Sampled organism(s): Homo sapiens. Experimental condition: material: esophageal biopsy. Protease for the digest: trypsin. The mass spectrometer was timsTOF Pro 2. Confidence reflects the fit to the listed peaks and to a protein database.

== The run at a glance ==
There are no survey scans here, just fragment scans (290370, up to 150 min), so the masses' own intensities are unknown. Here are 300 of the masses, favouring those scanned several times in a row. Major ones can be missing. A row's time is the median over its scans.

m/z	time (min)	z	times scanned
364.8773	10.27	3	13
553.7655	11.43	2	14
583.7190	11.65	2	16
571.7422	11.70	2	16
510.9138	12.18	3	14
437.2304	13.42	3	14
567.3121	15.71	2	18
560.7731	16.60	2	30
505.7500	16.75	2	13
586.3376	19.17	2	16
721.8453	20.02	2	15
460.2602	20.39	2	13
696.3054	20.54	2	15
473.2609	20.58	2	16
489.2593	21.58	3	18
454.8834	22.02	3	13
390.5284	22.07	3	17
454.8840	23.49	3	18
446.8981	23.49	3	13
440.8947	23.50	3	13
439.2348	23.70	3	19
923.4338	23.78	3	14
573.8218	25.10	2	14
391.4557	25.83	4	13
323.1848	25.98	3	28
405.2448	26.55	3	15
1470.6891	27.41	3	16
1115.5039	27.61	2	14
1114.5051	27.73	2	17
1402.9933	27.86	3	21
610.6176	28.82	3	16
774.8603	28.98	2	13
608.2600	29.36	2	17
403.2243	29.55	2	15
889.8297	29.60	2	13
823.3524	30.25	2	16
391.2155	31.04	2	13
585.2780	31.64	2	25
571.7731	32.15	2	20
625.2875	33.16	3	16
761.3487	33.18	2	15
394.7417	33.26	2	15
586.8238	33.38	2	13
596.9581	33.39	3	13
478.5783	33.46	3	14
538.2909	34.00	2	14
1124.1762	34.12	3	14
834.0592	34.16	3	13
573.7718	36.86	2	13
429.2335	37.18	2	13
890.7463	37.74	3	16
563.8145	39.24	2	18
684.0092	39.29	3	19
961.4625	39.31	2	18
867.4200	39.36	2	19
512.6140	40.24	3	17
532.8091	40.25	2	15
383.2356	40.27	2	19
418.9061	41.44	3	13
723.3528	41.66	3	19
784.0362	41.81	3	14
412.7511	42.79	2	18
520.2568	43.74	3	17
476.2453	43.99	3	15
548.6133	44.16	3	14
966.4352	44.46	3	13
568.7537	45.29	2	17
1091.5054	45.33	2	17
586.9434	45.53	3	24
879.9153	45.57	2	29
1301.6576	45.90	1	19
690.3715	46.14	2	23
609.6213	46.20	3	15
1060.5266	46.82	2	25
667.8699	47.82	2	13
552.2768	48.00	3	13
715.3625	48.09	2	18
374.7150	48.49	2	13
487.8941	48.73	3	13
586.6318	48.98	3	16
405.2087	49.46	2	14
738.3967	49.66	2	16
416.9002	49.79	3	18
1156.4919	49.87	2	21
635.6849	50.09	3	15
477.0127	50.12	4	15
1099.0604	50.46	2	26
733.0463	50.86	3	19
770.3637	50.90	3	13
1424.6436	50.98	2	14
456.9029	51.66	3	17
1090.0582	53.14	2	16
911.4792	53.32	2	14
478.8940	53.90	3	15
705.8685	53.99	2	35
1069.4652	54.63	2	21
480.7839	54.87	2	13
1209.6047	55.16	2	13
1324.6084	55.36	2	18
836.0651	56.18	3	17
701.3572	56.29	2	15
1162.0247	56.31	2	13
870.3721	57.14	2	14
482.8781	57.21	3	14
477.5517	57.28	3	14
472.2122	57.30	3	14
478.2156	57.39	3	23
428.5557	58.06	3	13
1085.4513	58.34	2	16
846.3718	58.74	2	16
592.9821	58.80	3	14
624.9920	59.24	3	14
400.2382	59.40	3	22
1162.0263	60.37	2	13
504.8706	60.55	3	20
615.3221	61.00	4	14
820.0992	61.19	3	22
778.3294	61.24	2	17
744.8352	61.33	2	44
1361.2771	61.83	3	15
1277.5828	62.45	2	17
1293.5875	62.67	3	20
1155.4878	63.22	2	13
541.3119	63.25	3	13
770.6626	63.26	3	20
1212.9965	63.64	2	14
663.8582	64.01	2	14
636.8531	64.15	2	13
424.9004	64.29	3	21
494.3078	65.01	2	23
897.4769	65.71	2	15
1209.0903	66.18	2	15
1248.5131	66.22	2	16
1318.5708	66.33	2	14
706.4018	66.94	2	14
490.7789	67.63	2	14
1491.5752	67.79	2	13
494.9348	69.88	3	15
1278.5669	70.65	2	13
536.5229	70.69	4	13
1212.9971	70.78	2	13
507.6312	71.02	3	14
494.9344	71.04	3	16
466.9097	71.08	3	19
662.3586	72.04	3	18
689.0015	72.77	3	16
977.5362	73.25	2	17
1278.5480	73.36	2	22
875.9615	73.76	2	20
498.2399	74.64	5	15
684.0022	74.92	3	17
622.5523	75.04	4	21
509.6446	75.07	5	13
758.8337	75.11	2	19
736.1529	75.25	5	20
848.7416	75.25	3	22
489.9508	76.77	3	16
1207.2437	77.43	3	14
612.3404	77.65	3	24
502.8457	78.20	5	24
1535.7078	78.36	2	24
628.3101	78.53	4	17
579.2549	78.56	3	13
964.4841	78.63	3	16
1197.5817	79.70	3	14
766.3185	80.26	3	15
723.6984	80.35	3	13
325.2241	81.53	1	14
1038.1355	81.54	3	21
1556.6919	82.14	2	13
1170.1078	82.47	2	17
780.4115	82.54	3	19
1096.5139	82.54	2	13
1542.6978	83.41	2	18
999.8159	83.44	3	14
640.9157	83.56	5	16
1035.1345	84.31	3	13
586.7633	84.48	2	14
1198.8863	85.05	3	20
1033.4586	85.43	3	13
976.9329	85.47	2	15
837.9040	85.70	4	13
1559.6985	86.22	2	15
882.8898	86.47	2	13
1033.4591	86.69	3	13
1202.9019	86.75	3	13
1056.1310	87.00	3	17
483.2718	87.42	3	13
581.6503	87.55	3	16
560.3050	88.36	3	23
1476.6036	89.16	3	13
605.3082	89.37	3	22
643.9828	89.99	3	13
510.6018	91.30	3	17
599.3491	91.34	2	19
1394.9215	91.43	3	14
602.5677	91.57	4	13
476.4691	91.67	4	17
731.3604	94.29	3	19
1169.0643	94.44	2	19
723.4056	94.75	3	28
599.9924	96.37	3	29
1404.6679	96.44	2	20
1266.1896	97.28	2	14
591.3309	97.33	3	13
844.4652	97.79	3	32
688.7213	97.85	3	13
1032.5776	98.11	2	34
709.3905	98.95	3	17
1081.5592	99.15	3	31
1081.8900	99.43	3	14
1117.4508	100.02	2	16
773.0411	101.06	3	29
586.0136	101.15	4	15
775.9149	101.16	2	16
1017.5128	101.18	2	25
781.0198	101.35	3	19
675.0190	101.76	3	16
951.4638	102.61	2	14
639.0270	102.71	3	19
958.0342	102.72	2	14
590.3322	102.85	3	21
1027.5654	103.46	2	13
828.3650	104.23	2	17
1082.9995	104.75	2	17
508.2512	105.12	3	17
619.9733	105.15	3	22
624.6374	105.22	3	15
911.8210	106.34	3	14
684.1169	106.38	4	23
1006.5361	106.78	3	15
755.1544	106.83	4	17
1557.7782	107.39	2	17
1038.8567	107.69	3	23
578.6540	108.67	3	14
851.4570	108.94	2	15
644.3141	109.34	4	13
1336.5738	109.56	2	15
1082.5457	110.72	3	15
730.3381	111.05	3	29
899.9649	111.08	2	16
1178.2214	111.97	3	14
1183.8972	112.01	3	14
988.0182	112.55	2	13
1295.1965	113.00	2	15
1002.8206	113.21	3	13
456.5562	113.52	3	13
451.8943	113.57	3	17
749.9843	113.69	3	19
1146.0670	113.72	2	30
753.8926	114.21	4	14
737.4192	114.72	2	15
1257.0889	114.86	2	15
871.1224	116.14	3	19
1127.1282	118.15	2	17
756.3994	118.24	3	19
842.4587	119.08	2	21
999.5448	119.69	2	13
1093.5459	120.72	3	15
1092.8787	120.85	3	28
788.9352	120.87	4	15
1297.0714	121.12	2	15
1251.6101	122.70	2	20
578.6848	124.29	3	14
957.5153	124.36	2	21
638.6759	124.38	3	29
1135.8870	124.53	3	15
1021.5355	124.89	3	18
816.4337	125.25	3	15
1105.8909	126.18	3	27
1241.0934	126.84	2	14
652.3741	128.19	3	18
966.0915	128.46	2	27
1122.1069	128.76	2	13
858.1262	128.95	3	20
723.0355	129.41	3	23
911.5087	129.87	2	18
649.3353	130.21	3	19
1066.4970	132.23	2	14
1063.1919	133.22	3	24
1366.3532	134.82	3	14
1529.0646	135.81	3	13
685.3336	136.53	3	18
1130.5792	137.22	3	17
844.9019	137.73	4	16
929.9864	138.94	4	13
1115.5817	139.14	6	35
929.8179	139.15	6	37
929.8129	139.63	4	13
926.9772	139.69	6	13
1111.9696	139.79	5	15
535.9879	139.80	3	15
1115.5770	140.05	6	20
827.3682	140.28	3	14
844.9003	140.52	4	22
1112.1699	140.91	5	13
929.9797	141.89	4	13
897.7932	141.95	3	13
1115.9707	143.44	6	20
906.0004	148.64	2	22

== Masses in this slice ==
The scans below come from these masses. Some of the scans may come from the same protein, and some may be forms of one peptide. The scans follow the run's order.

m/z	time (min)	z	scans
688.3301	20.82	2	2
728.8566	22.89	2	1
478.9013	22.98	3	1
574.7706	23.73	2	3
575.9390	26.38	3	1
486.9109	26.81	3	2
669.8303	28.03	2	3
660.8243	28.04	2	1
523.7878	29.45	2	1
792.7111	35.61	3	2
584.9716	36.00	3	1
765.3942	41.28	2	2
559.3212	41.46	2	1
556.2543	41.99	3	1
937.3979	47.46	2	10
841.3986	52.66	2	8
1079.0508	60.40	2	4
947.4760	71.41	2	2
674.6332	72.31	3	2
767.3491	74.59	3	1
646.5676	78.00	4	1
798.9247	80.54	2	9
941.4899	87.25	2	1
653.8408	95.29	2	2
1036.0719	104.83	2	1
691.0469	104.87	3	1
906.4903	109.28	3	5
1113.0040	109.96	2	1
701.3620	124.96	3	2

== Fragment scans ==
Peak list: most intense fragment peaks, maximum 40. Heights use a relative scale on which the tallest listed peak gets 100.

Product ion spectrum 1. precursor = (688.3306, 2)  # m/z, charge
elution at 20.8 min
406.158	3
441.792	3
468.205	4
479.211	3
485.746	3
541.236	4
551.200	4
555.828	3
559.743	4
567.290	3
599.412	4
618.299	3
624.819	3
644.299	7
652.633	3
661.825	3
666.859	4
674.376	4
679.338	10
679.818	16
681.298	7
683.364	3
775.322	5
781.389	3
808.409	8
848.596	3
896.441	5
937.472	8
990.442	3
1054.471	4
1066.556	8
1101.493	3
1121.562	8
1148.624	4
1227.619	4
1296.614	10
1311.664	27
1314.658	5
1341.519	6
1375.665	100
Matched peaks:
y6	808.409
y7 +E	937.472
b8	1101.493
precursor-H2O^2	679.338
precursor-NH3^2	679.818
precursor	1375.665
ID: YM[+15.9949]KELEQYQK, very likely, 90%
Protein: High mobility group protein 20A (HMG20A, Q9NP66)

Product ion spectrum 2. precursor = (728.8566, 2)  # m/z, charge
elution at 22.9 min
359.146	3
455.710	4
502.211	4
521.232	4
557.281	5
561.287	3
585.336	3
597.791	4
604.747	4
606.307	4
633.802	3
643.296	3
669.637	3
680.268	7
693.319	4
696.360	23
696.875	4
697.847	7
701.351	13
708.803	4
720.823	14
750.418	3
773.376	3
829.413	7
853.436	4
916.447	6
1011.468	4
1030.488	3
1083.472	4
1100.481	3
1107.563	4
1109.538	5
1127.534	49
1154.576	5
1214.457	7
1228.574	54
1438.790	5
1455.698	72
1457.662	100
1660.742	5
Matched peaks:
y8	701.351
y10 +GA	829.413
y11 +S	916.447
y12 +N	1030.488
y13 +P	1127.534
y14 +T	1228.574
y13-H2O	1109.538
ID: DITPNSGAAGNSAGPK, very likely, 90%
Protein: Protein NDRG1 (NDRG1, Q92597)

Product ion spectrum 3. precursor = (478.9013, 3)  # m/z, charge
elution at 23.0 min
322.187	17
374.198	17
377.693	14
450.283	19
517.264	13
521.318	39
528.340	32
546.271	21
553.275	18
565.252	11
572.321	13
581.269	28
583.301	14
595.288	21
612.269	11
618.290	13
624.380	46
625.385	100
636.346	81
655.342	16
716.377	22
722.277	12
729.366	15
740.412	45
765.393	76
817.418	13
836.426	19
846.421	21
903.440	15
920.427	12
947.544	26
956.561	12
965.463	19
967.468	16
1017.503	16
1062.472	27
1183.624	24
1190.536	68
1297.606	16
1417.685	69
Matched peaks:
y2 +FR	322.187
y3 +K	450.283
y4 +A	521.318
y5 +D	636.346
y6 +E	765.393
y7 +A	836.426
y8 +E	965.463
y6-H2O^2	374.198
y9-NH3	1062.472
y10-NH3	1190.536
y10-H2O^2	595.288
b5-H2O	581.269
ID: QVQNEAEDAKFR, near certain, 99%
Protein: Isoform long of Serine protease inhibitor Kazal-type 5 (SPINK5, Q9NQ38-3)

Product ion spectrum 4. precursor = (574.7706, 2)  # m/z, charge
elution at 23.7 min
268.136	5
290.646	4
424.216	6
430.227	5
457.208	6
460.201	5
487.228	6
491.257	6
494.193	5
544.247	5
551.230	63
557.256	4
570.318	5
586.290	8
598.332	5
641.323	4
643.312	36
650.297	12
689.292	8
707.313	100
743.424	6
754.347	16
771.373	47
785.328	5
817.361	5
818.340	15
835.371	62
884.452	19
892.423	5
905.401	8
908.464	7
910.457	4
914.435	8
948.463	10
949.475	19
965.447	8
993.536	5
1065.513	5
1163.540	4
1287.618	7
Matched peaks:
y4	494.193
y5 +G	551.230
y6 +V	650.297
y7 +G	707.313
y8 +Q	835.371
y9 +L	948.463
y5-CH4SO	487.228
y7-H2O	689.292
y8-CH4SO	771.373
y8-H2O	817.361
y8-NH3	818.340
b4-H2O	424.216
ID: EALQGVGDM[+15.9949]GR, near certain, 99%
Protein: Serum amyloid A-4 protein (SAA4, P35542)

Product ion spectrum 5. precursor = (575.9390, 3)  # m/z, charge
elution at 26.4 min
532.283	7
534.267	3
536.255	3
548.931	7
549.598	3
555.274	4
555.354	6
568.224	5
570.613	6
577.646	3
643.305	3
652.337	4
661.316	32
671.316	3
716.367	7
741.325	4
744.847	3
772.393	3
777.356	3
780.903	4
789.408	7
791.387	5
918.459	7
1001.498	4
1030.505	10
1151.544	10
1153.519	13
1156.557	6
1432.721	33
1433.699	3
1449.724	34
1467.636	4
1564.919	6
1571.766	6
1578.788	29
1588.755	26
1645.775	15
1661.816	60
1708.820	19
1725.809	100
Matched peaks:
y4	532.283
y5 +E	661.316
y6 +K	789.408
y7 +E	918.459
y11	1449.724
y12 +E	1578.788
y5-H2O	643.305
y6-NH3	772.393
y10-H2O^2	652.337
y11-NH3	1432.721
y11-H2O^2	716.367
precursor	1725.809
ID: M[+15.9949]EQFQKEKEELDR, near certain, 99%
Protein: Hsp90 co-chaperone Cdc37 (CDC37, Q16543)

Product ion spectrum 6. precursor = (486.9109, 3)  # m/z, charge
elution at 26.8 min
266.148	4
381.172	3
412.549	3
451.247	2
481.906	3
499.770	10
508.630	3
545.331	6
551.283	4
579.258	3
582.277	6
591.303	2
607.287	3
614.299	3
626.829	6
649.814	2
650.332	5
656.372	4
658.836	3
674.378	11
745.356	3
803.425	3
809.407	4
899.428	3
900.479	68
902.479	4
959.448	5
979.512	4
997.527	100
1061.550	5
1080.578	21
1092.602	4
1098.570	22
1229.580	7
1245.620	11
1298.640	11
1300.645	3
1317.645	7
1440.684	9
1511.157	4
Matched peaks:
y4	545.331
y5 +E	674.378
y6 +E	803.425
y7 +P	900.479
y8 +P	997.527
y9 +T	1098.570
y10 +M[+15.9949]	1245.620
y11^2 +A	658.836
y5-H2O	656.372
y8-H2O	979.512
y9-H2O	1080.578
y10-H2O^2	614.299
y11-H2O	1298.640
y11-CH4SO^2	626.829
y11-H2O^2	649.814
ID: AAAM[+15.9949]TPPEEELKR, near certain, 99%
Protein: Rab3 GTPase-activating protein catalytic subunit (RAB3GAP1, Q15042)

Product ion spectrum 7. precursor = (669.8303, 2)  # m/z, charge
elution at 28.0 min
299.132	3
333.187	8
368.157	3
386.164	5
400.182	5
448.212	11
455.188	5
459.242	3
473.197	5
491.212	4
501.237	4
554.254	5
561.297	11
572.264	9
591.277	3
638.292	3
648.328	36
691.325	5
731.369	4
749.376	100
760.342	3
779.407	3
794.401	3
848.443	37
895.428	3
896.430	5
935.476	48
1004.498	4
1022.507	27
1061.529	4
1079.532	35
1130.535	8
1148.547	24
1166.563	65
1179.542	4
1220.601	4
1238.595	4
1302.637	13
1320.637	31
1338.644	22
Matched peaks:
y3 +GTR	333.187
y4 +D	448.212
y5 +L	561.297
y6 +S	648.328
y7 +T	749.376
y8 +V	848.443
y9 +S	935.476
y10 +S	1022.507
y11 +G	1079.532
y12 +S	1166.563
b6	491.212
b8 +VT	691.325
y7-H2O	731.369
y10-H2O	1004.498
y12-H2O	1148.547
b4-H2O	299.132
b5-H2O	386.164
b6-H2O	473.197
b7-H2O	572.264
b9-H2O	760.342
precursor	1338.644
ID: TASGSSVTSLDGTR, near certain, 99%
Protein: Protein NDRG1 (NDRG1, Q92597)

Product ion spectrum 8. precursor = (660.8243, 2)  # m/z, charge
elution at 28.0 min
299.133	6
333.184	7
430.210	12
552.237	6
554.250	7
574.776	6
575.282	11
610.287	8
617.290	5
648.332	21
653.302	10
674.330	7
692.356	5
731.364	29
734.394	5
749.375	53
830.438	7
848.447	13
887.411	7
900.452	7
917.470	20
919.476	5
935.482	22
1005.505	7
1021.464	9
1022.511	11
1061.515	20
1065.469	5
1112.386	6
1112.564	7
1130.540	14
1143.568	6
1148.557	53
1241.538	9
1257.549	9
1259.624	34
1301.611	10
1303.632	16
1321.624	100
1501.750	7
Matched peaks:
y3 +GTR	333.184
y6 +SLD	648.332
y7 +T	749.375
y8 +V	848.447
y9 +S	935.482
y10 +S	1022.511
y12 +S[-18.0106]G	1148.557
y12^2	574.776
b4	299.133
y4-H2O	430.210
y7-H2O	731.364
y8-H2O	830.438
y9-H2O	917.470
y11-H2O	1061.515
y12-H2O	1130.540
b7-H2O	554.250
ID: TAS[-18.0106]GSSVTSLDGTR, long shot, 30% / TASGSS[-18.0106]VTSLDGTR, long shot, 25% / TASGS[-18.0106]SVTSLDGTR, long shot, 25%
Same sequence; the site is what is uncertain.
Protein: Protein NDRG1 (NDRG1, Q92597), if the peptide is right

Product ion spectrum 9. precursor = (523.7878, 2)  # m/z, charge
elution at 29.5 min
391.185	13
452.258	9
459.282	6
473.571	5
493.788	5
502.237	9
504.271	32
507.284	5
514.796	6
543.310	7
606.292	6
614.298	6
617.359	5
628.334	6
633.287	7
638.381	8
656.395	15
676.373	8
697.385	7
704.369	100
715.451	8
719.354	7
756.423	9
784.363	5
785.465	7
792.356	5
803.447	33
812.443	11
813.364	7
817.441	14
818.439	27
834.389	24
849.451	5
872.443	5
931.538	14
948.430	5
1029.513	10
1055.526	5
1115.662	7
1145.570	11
Matched peaks:
y3 +KDE	391.185
y4 +I	504.271
y5 +L	617.359
y6 +S	704.369
y7 +V	803.447
y8 +K	931.538
b5	543.310
b6 +I	656.395
b6-H2O	638.381
ID: DKVSLIKDE, near certain, 99%
Protein: Syntaxin-binding protein 3 (STXBP3, O00186)

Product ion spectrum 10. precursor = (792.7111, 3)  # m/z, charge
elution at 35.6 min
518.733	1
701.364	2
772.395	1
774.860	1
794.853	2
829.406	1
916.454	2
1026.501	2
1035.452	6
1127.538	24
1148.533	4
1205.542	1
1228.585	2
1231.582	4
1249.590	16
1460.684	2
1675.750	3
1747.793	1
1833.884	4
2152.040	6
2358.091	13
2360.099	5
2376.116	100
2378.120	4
Compared with scan 2, this peptide measures about 919.41 Da heavier. Recurring here: that scan's y8, y10, y11, y13 and y14.
Matched peaks:
y8	701.364
y9 +A	772.395
y10 +G	829.406
y11 +S	916.454
y13 +PN	1127.538
y14 +T	1228.585
y23	2152.040
b10	1035.452
b11 +I	1148.533
b12 +T	1249.590
b14 +PN	1460.684
b17 +SGA	1675.750
b12-H2O	1231.582
precursor	2376.116
ID: SHTSEGAHLDITPNSGAAGNSAGPK, very likely, 90%
Protein: Protein NDRG1 (NDRG1, Q92597)

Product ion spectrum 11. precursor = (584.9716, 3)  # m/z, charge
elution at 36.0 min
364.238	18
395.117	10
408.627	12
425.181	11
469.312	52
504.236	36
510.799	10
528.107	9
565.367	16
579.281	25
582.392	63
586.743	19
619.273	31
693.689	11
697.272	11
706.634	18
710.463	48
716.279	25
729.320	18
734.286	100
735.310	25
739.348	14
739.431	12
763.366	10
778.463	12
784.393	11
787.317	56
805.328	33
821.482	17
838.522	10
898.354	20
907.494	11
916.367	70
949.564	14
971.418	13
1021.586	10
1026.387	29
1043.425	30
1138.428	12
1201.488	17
Matched peaks: no ion series assigned
ID: unknown

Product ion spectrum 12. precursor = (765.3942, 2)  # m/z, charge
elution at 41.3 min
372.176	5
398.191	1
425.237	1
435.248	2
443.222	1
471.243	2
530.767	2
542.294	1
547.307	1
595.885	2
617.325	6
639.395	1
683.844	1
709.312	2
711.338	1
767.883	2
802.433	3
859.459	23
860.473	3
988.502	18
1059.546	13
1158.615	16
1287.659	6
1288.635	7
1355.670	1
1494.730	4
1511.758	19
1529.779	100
Matched peaks:
y5	617.325
y7 +GK	802.433
y8 +G	859.459
y9 +E	988.502
y10 +A	1059.546
y11 +V	1158.615
y12 +E	1287.659
b3 +ELE	372.176
b4 +V	471.243
b13	1355.670
precursor	1529.779
ID: ELEVAEGGKAELER, near certain, 99%
Protein: Hsp90 co-chaperone Cdc37 (CDC37, Q16543)

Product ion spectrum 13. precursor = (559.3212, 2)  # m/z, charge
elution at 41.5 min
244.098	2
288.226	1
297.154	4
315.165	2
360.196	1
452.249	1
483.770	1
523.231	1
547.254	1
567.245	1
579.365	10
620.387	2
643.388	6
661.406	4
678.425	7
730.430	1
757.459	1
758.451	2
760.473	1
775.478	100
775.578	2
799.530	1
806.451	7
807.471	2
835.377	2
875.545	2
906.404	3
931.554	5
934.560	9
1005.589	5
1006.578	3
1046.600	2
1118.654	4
Matched peaks:
y4	579.365
y5 +V	678.425
y6 +P	775.478
y8 +GV	931.554
y9 +D	1046.600
y5-NH3	661.406
y6-NH3	758.451
ID: ADGVPVYLKR, near certain, 99%
Protein: Cytochrome c oxidase subunit 7A2-like, mitochondrial (COX7A2L, O14548)

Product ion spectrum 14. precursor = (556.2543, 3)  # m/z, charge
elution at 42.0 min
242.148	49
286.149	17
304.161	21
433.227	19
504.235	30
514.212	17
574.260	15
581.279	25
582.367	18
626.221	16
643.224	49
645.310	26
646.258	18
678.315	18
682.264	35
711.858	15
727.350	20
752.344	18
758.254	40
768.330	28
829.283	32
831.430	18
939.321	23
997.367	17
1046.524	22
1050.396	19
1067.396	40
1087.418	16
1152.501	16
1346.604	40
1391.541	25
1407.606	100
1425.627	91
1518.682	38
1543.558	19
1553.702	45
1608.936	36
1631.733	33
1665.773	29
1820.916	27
Matched peaks:
y2 +ER	304.161
y4 +AE	504.235
y5 +D[+23.9581]	643.224
y6 +D	758.254
y7 +A	829.283
y12	1425.627
y13 +Q	1553.702
b2 +IQ	242.148
b5 +VLQ	582.367
y2-H2O	286.149
y8-H2O	939.321
y9-H2O	1067.396
y12-H2O	1407.606
y13-H2O^2	768.330
b12-NH3	1346.604
ID: IQVLQQQADDAEER with an aluminium ion in place of three protons (+23.958 Da) (unlocalised), very likely, 90%
Protein: Isoform 2 of Tropomyosin alpha-3 chain (TPM3, P06753-2) (or a close relative)

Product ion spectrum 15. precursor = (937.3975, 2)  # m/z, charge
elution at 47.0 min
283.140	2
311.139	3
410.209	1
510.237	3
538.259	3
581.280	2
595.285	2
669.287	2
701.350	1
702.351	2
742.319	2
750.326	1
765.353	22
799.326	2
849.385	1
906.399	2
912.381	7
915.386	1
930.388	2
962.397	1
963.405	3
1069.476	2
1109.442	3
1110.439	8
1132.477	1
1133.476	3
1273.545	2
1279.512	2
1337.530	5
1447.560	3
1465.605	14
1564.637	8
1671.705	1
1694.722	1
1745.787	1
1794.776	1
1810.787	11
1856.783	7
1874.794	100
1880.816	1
Matched peaks:
y8	912.381
y10 +GY	1132.477
y11 +M[+15.9949]	1279.512
b2 +YF	311.139
b3 +V	410.209
b4 +Q	538.259
b5 +G	595.285
b6 +M[+15.9949]	742.319
b8 +GY	962.397
y13-NH3	1447.560
a2	283.140
ID: YFVQGM[+15.9949]GYM[+31.9898]PSASMTR, long shot, 25% / YFVQGM[+15.9949]GYMPSASM[+31.9898]TR, long shot, 10%
Same sequence; the site is what is uncertain.
Protein: Protein NDRG1 (NDRG1, Q92597), if the peptide is right

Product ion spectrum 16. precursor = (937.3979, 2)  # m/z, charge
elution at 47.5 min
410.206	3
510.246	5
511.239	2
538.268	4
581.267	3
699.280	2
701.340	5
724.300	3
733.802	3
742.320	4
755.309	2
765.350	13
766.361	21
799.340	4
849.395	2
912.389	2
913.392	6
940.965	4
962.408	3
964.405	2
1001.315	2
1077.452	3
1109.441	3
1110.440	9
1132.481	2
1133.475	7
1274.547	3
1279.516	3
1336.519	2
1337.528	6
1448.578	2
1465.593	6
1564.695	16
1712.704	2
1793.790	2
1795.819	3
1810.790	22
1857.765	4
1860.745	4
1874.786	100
Matched peaks:
y8	912.389
y10 +GY	1132.481
y11 +M[+15.9949]	1279.516
y12 +G	1336.519
b3 +YFV	410.206
b4 +Q	538.268
b6 +GM[+15.9949]	742.320
b7 +G	799.340
b8 +Y	962.408
b6-H2O	724.300
ID: YFVQGM[+15.9949]GYM[+31.9898]PSASMTR, long shot, 30% / YFVQGM[+15.9949]GYMPSASM[+31.9898]TR, long shot, 10%
Same sequence; the site is what is uncertain.
Protein: Protein NDRG1 (NDRG1, Q92597), if the peptide is right

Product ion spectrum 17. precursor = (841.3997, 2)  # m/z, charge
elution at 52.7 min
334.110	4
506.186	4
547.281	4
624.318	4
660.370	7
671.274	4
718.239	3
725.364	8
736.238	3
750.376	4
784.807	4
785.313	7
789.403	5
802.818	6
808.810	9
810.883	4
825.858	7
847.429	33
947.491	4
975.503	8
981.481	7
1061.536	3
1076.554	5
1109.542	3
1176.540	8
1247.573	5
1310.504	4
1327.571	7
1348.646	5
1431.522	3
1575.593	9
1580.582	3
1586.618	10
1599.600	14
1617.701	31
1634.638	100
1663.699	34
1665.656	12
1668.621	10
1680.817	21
Matched peaks:
y5	547.281
y6 +I	660.370
y7 +E	789.403
y9 +SV	975.503
y10 +T	1076.554
ID: FSNQETSVEIGESVR, very likely, 90%
Protein: Ribose-phosphate pyrophosphokinase 2 (PRPS2, P11908)

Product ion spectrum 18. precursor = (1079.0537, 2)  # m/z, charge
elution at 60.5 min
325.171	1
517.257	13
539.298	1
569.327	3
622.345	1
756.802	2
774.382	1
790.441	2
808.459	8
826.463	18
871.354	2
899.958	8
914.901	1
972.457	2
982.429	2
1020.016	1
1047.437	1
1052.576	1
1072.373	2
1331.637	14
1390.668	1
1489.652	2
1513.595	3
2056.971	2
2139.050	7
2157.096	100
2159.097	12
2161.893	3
Matched peaks:
y5	517.257
y14	1331.637
y19^2	899.958
b6	569.327
b9 +ASV	826.463
y10-NH3	972.457
y22-NH3^2	1020.016
b9-H2O	808.459
precursor	2157.096
ID: TVGTPIASVPGSTNTGTVPGSEK, toss-up, 60%
Protein: 26S proteasome non-ATPase regulatory subunit 1 (PSMD1, Q99460), if the peptide is right

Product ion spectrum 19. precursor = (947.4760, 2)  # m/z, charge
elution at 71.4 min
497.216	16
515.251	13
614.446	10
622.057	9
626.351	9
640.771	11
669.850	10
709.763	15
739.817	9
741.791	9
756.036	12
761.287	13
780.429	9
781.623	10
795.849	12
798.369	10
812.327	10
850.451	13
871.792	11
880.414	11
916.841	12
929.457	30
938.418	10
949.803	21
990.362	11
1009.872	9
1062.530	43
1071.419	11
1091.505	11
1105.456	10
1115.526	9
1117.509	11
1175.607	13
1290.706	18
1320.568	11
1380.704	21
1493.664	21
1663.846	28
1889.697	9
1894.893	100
Matched peaks:
y9	850.451
y11 +DP	1062.530
y12 +L	1175.607
b5	515.251
b11	1115.526
ID: AQESVGFLDPAPAANPGPR, very likely, 90%
Protein: Mitogen-activated protein kinase-binding protein 1 (MAPKBP1, O60336)

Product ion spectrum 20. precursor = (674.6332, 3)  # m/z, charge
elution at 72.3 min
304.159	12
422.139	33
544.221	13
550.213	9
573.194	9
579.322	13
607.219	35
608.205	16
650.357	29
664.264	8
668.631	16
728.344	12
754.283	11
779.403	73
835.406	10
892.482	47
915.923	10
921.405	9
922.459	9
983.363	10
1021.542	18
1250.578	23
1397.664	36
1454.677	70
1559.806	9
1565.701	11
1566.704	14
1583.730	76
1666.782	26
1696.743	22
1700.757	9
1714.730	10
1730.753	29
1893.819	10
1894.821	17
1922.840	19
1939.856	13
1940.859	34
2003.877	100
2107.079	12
Matched peaks:
y2 +ER	304.159
y4 +FK	579.322
y5 +A	650.357
y6 +E	779.403
y7 +L	892.482
y10 +NDE	1250.578
y11 +F	1397.664
y12 +G	1454.677
y13 +E	1583.730
y14 +M[+15.9949]	1730.753
y15 +Y	1893.819
y13-H2O	1565.701
y13-NH3	1566.704
b3-NH3	422.139
b5-H2O	607.219
b5-NH3	608.205
b6-H2O	754.283
b8-H2O	983.363
precursor-H2O^3	668.631
y15 13C	1894.821
ID: QYM[+15.9949]EGFNDELEAFKER, near certain, 99%
Protein: Hsp90 co-chaperone Cdc37 (CDC37, Q16543)

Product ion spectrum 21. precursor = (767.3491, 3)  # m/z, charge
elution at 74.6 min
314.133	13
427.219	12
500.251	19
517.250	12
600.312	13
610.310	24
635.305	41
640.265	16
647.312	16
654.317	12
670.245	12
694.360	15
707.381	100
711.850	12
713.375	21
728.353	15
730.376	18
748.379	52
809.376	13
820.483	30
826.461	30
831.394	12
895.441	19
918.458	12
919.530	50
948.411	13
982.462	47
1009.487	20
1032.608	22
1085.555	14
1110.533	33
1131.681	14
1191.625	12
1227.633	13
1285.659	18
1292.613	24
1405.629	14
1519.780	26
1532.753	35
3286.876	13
Matched peaks:
y6	635.305
y9 +SM[+15.9949]L	982.462
b6	647.312
b9 +GED	948.411
b14	1405.629
y7-H2O	730.376
y9-CH4SO	918.458
ID: SIM[+15.9949]GLEGEDEGAISM[+15.9949]LSDNTAK, very likely, 90%
Protein: Sec1 family domain-containing protein 1 (SCFD1, Q8WVM8)

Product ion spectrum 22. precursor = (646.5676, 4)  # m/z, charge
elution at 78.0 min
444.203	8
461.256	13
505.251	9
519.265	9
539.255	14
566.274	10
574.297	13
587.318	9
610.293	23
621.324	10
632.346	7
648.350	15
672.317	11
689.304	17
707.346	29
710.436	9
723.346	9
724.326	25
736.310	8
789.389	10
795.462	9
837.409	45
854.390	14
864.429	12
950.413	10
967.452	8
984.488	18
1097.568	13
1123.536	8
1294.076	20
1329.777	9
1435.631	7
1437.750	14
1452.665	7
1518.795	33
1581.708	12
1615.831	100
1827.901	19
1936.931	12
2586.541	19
Matched peaks:
y4	539.255
y5 +A	610.293
y6 +N	724.326
y7 +I	837.409
y8 +F	984.488
y9 +L	1097.568
y13	1518.795
y14 +P	1615.831
b6	707.346
b7 +M[+15.9949]	854.390
y8-NH3	967.452
b4-NH3	461.256
b8-H2O	950.413
internal-PGNLH	519.265
internal-PGNLHL	632.346
ID: QHIVNDM[+15.9949]NPGNLHLFINAYNSR, very likely, 90%
Protein: Protein NDRG1 (NDRG1, Q92597)

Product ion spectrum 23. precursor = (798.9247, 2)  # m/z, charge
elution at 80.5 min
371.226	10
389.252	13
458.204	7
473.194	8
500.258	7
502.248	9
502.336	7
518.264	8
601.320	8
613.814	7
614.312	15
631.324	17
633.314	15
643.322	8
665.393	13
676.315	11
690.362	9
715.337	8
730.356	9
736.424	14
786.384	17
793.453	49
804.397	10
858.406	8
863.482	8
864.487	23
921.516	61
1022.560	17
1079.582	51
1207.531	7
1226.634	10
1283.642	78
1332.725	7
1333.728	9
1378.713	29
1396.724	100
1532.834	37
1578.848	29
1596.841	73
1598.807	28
Matched peaks:
y3 +LTR	389.252
y4 +I	502.336
y5 +Y	665.393
y6 +A	736.424
y7 +G	793.453
y8 +A	864.487
y9 +G	921.516
y10 +T	1022.560
y11 +G	1079.582
y12 +M[+15.9949]	1226.634
y12^2	613.814
y13 +G	1283.642
y14 +I	1396.724
b4	371.226
b5 +M[+15.9949]	518.264
b9	804.397
y13-H2O^2	633.314
y14-CH4SO	1332.725
y14-H2O	1378.713
y14-NH3^2	690.362
b5-H2O	500.258
b8-H2O	715.337
b9-H2O	786.384
precursor	1596.841
y14-CH4SO 13C	1333.728
ID: SIIGM[+15.9949]GTGAGAYILTR, near certain, 99%
Protein: Protein NDRG1 (NDRG1, Q92597)

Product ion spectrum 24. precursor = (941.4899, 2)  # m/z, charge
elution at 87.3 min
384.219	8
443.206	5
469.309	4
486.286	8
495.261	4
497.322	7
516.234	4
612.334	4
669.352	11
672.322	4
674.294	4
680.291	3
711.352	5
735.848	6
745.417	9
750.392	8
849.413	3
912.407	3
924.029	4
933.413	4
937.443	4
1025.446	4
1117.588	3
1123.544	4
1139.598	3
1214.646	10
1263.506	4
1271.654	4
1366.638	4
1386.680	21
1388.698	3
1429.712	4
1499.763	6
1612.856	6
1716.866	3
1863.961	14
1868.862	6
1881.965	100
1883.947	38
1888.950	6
Matched peaks:
y4	486.286
y7 +STA	745.417
y10 +PQF	1117.588
y11 +P	1214.646
y12 +G	1271.654
b5	384.219
ID: AAGALLNGPPQFSTAPEIK, very likely, 90%
Protein: CCR4-NOT transcription complex subunit 3 (CNOT3, O75175)

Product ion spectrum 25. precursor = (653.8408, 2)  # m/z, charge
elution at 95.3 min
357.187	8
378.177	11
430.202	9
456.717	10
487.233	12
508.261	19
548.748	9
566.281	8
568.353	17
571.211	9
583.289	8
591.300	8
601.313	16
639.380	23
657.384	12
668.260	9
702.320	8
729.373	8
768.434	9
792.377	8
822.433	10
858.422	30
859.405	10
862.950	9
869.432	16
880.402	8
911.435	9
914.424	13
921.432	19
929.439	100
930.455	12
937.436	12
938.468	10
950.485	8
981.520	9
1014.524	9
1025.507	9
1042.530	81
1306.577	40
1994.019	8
Matched peaks:
y8	950.485
b3 +NKN	357.187
b5 +PF	601.313
b6 +Q	729.373
b7 +E	858.422
b8 +A	929.439
b9 +I	1042.530
b5-H2O	583.289
b8-H2O	911.435
b8-NH3^2	456.717
b9-NH3	1025.507
internal-NPFQ	487.233
ID: NKNPFQEAIVF, near certain, 99%
Protein: Sec1 family domain-containing protein 1 (SCFD1, Q8WVM8)

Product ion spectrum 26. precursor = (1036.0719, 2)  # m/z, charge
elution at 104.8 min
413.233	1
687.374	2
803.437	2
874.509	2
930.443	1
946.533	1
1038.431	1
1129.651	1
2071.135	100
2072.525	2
Matched peaks:
y9	874.509
y12 +ALA	1129.651
precursor	2071.135
ID: SKLEDIANAALAASAVTQVAK, toss-up, 60%
Protein: Sec1 family domain-containing protein 1 (SCFD1, Q8WVM8), if the peptide is right

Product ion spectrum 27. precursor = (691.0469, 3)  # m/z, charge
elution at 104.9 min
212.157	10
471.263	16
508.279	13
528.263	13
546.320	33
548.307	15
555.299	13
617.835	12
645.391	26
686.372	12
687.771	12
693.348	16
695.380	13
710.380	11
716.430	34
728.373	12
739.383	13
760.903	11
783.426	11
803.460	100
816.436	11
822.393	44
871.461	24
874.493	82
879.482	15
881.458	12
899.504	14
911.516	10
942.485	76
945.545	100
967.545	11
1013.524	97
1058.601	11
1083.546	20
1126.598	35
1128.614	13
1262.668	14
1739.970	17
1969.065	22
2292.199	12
Matched peaks:
y5	546.320
y6 +V	645.391
y7 +A	716.430
y8 +S	803.460
y9 +A	874.493
y10 +A	945.545
y11 +L	1058.601
b6	686.372
b8 +AN	871.461
b9 +A	942.485
b10 +A	1013.524
b11 +L	1126.598
b11-NH3^2	555.299
ID: SKLEDIANAALAASAVTQVAK, near certain, 99%
Protein: Sec1 family domain-containing protein 1 (SCFD1, Q8WVM8)

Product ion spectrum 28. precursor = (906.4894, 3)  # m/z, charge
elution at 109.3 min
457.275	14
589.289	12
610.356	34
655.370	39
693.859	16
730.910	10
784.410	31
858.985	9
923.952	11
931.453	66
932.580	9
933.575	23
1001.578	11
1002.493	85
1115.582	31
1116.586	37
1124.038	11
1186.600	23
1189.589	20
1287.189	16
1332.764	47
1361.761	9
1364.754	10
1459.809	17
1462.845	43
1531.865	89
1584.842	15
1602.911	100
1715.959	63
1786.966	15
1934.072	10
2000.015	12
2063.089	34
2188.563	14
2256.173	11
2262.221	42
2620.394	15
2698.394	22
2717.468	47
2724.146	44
Matched peaks:
y5	457.275
y7 +PT	655.370
y8 +E	784.410
y9 +M[+15.9949]	931.453
y10 +A	1002.493
y11 +L	1115.582
y12 +A	1186.600
b9	932.580
b13	1332.764
b14^2 +Q	730.910
b15 +A	1531.865
b16 +A	1602.911
b17 +L	1715.959
b19 +AM[+15.9949]	1934.072
b20 +E	2063.089
b10-H2O	1001.578
precursor	2717.468
y11 13C	1116.586
ID: GLQVRPAPLSAELQAALAM[+15.9949]EPTPGGVK, very likely, 90%
Protein: Diphosphomevalonate decarboxylase (MVD, P53602)

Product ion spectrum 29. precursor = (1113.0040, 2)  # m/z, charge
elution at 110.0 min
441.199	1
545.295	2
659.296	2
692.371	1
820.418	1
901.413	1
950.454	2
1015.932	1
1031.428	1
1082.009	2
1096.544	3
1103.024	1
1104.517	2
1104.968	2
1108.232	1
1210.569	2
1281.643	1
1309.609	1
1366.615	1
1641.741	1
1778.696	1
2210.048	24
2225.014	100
Matched peaks:
y4	545.295
y5 +F	692.371
y6 +Q	820.418
y8 +FE	1096.544
y9 +N	1210.569
y10 +A	1281.643
b4	441.199
precursor-NH3^2	1104.517
precursor	2225.014
ID: PVEDGIM[+15.9949]DAANFEQFLQER, very likely, 90%
Protein: Large ribosomal subunit protein eL22 (RPL22, P35268)

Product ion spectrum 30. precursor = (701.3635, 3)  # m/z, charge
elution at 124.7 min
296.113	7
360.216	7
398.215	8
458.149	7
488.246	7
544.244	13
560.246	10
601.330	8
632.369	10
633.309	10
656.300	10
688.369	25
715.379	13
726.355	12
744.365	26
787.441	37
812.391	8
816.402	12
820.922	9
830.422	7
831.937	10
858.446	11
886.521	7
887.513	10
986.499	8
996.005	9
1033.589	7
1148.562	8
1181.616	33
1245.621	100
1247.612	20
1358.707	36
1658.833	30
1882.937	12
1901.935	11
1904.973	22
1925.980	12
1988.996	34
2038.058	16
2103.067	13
Matched peaks:
y5	601.330
y6 +S	688.369
y7 +V	787.441
y8 +V	886.521
y10 +DM[+15.9949]	1148.562
y11 +P	1245.621
y12 +L	1358.707
y13^2 +A	715.379
y15 +TQ	1658.833
y17 +GW	1901.935
y18 +S	1988.996
b7	744.365
y11-CH4SO	1181.616
y15-H2O^2	820.922
y18-NH3^2	986.499
b6-NH3	656.300
b7-H2O	726.355
internal-HLF	398.215
ID: ISGWTQALPDM[+15.9949]VVSHLFGK, near certain, 99%
Protein: Protein NDRG1 (NDRG1, Q92597)

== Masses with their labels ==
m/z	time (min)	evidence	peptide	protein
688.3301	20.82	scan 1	YM[+15.9949]KELEQYQK	HMG20A
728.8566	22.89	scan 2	DITPNSGAAGNSAGPK	NDRG1
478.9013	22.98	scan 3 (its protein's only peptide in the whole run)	QVQNEAEDAKFR	SPINK5 (rests on one peptide)
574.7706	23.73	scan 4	EALQGVGDM[+15.9949]GR	SAA4
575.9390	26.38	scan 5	M[+15.9949]EQFQKEKEELDR	CDC37
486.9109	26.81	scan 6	AAAM[+15.9949]TPPEEELKR	RAB3GAP1
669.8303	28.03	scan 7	TASGSSVTSLDGTR	NDRG1
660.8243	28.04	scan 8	TAS[-18.0106]GSSVTSLDGTR (only a guess)	NDRG1, if the peptide is right
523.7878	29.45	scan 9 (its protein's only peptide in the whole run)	DKVSLIKDE	STXBP3 (rests on one peptide)
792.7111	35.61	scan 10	SHTSEGAHLDITPNSGAAGNSAGPK	NDRG1
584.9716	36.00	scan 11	unknown	-
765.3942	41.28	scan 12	ELEVAEGGKAELER	CDC37
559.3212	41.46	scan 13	ADGVPVYLKR	COX7A2L
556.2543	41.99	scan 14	IQVLQQQADDAEER plus an aluminium ion in place of three protons (+23.958 Da), site not determined	TPM3 (or a close relative)
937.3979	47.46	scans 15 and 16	YFVQGM[+15.9949]GYM[+31.9898]PSASMTR (only a guess)	NDRG1, if the peptide is right
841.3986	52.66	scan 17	FSNQETSVEIGESVR	PRPS2
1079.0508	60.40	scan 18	TVGTPIASVPGSTNTGTVPGSEK (uncertain)	PSMD1, if the peptide is right
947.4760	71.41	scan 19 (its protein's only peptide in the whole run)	AQESVGFLDPAPAANPGPR	MAPKBP1 (rests on one peptide)
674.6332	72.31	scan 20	QYM[+15.9949]EGFNDELEAFKER	CDC37
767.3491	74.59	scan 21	SIM[+15.9949]GLEGEDEGAISM[+15.9949]LSDNTAK	SCFD1
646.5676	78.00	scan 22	QHIVNDM[+15.9949]NPGNLHLFINAYNSR	NDRG1
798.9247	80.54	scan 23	SIIGM[+15.9949]GTGAGAYILTR	NDRG1
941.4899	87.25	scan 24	AAGALLNGPPQFSTAPEIK	CNOT3
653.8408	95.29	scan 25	NKNPFQEAIVF	SCFD1
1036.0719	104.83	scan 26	SKLEDIANAALAASAVTQVAK (uncertain)	SCFD1, if the peptide is right
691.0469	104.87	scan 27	SKLEDIANAALAASAVTQVAK	SCFD1
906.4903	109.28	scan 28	GLQVRPAPLSAELQAALAM[+15.9949]EPTPGGVK	MVD
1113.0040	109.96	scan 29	PVEDGIM[+15.9949]DAANFEQFLQER	RPL22
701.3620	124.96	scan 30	ISGWTQALPDM[+15.9949]VVSHLFGK	NDRG1

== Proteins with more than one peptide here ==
- Scans 2, 7, 10, 22, 23 and 30: 6 peptides of Protein NDRG1 (NDRG1, Q92597). These scans cover residues 133-148, 180-198, 213-234, 328-341 and 364-388 of its 394 residues. Scans 8, 15 and 16 may belong here too.
- Scans 5, 12 and 20: 3 peptides of Hsp90 co-chaperone Cdc37 (CDC37, Q16543). These scans cover residues 40-52, 70-83 and 247-262 of its 378 residues.
- Scans 21, 25 and 27: 3 peptides of Sec1 family domain-containing protein 1 (SCFD1, Q8WVM8). These scans cover residues 125-145, 360-381 and 584-594 of its 642 residues. Scan 26 may belong here too.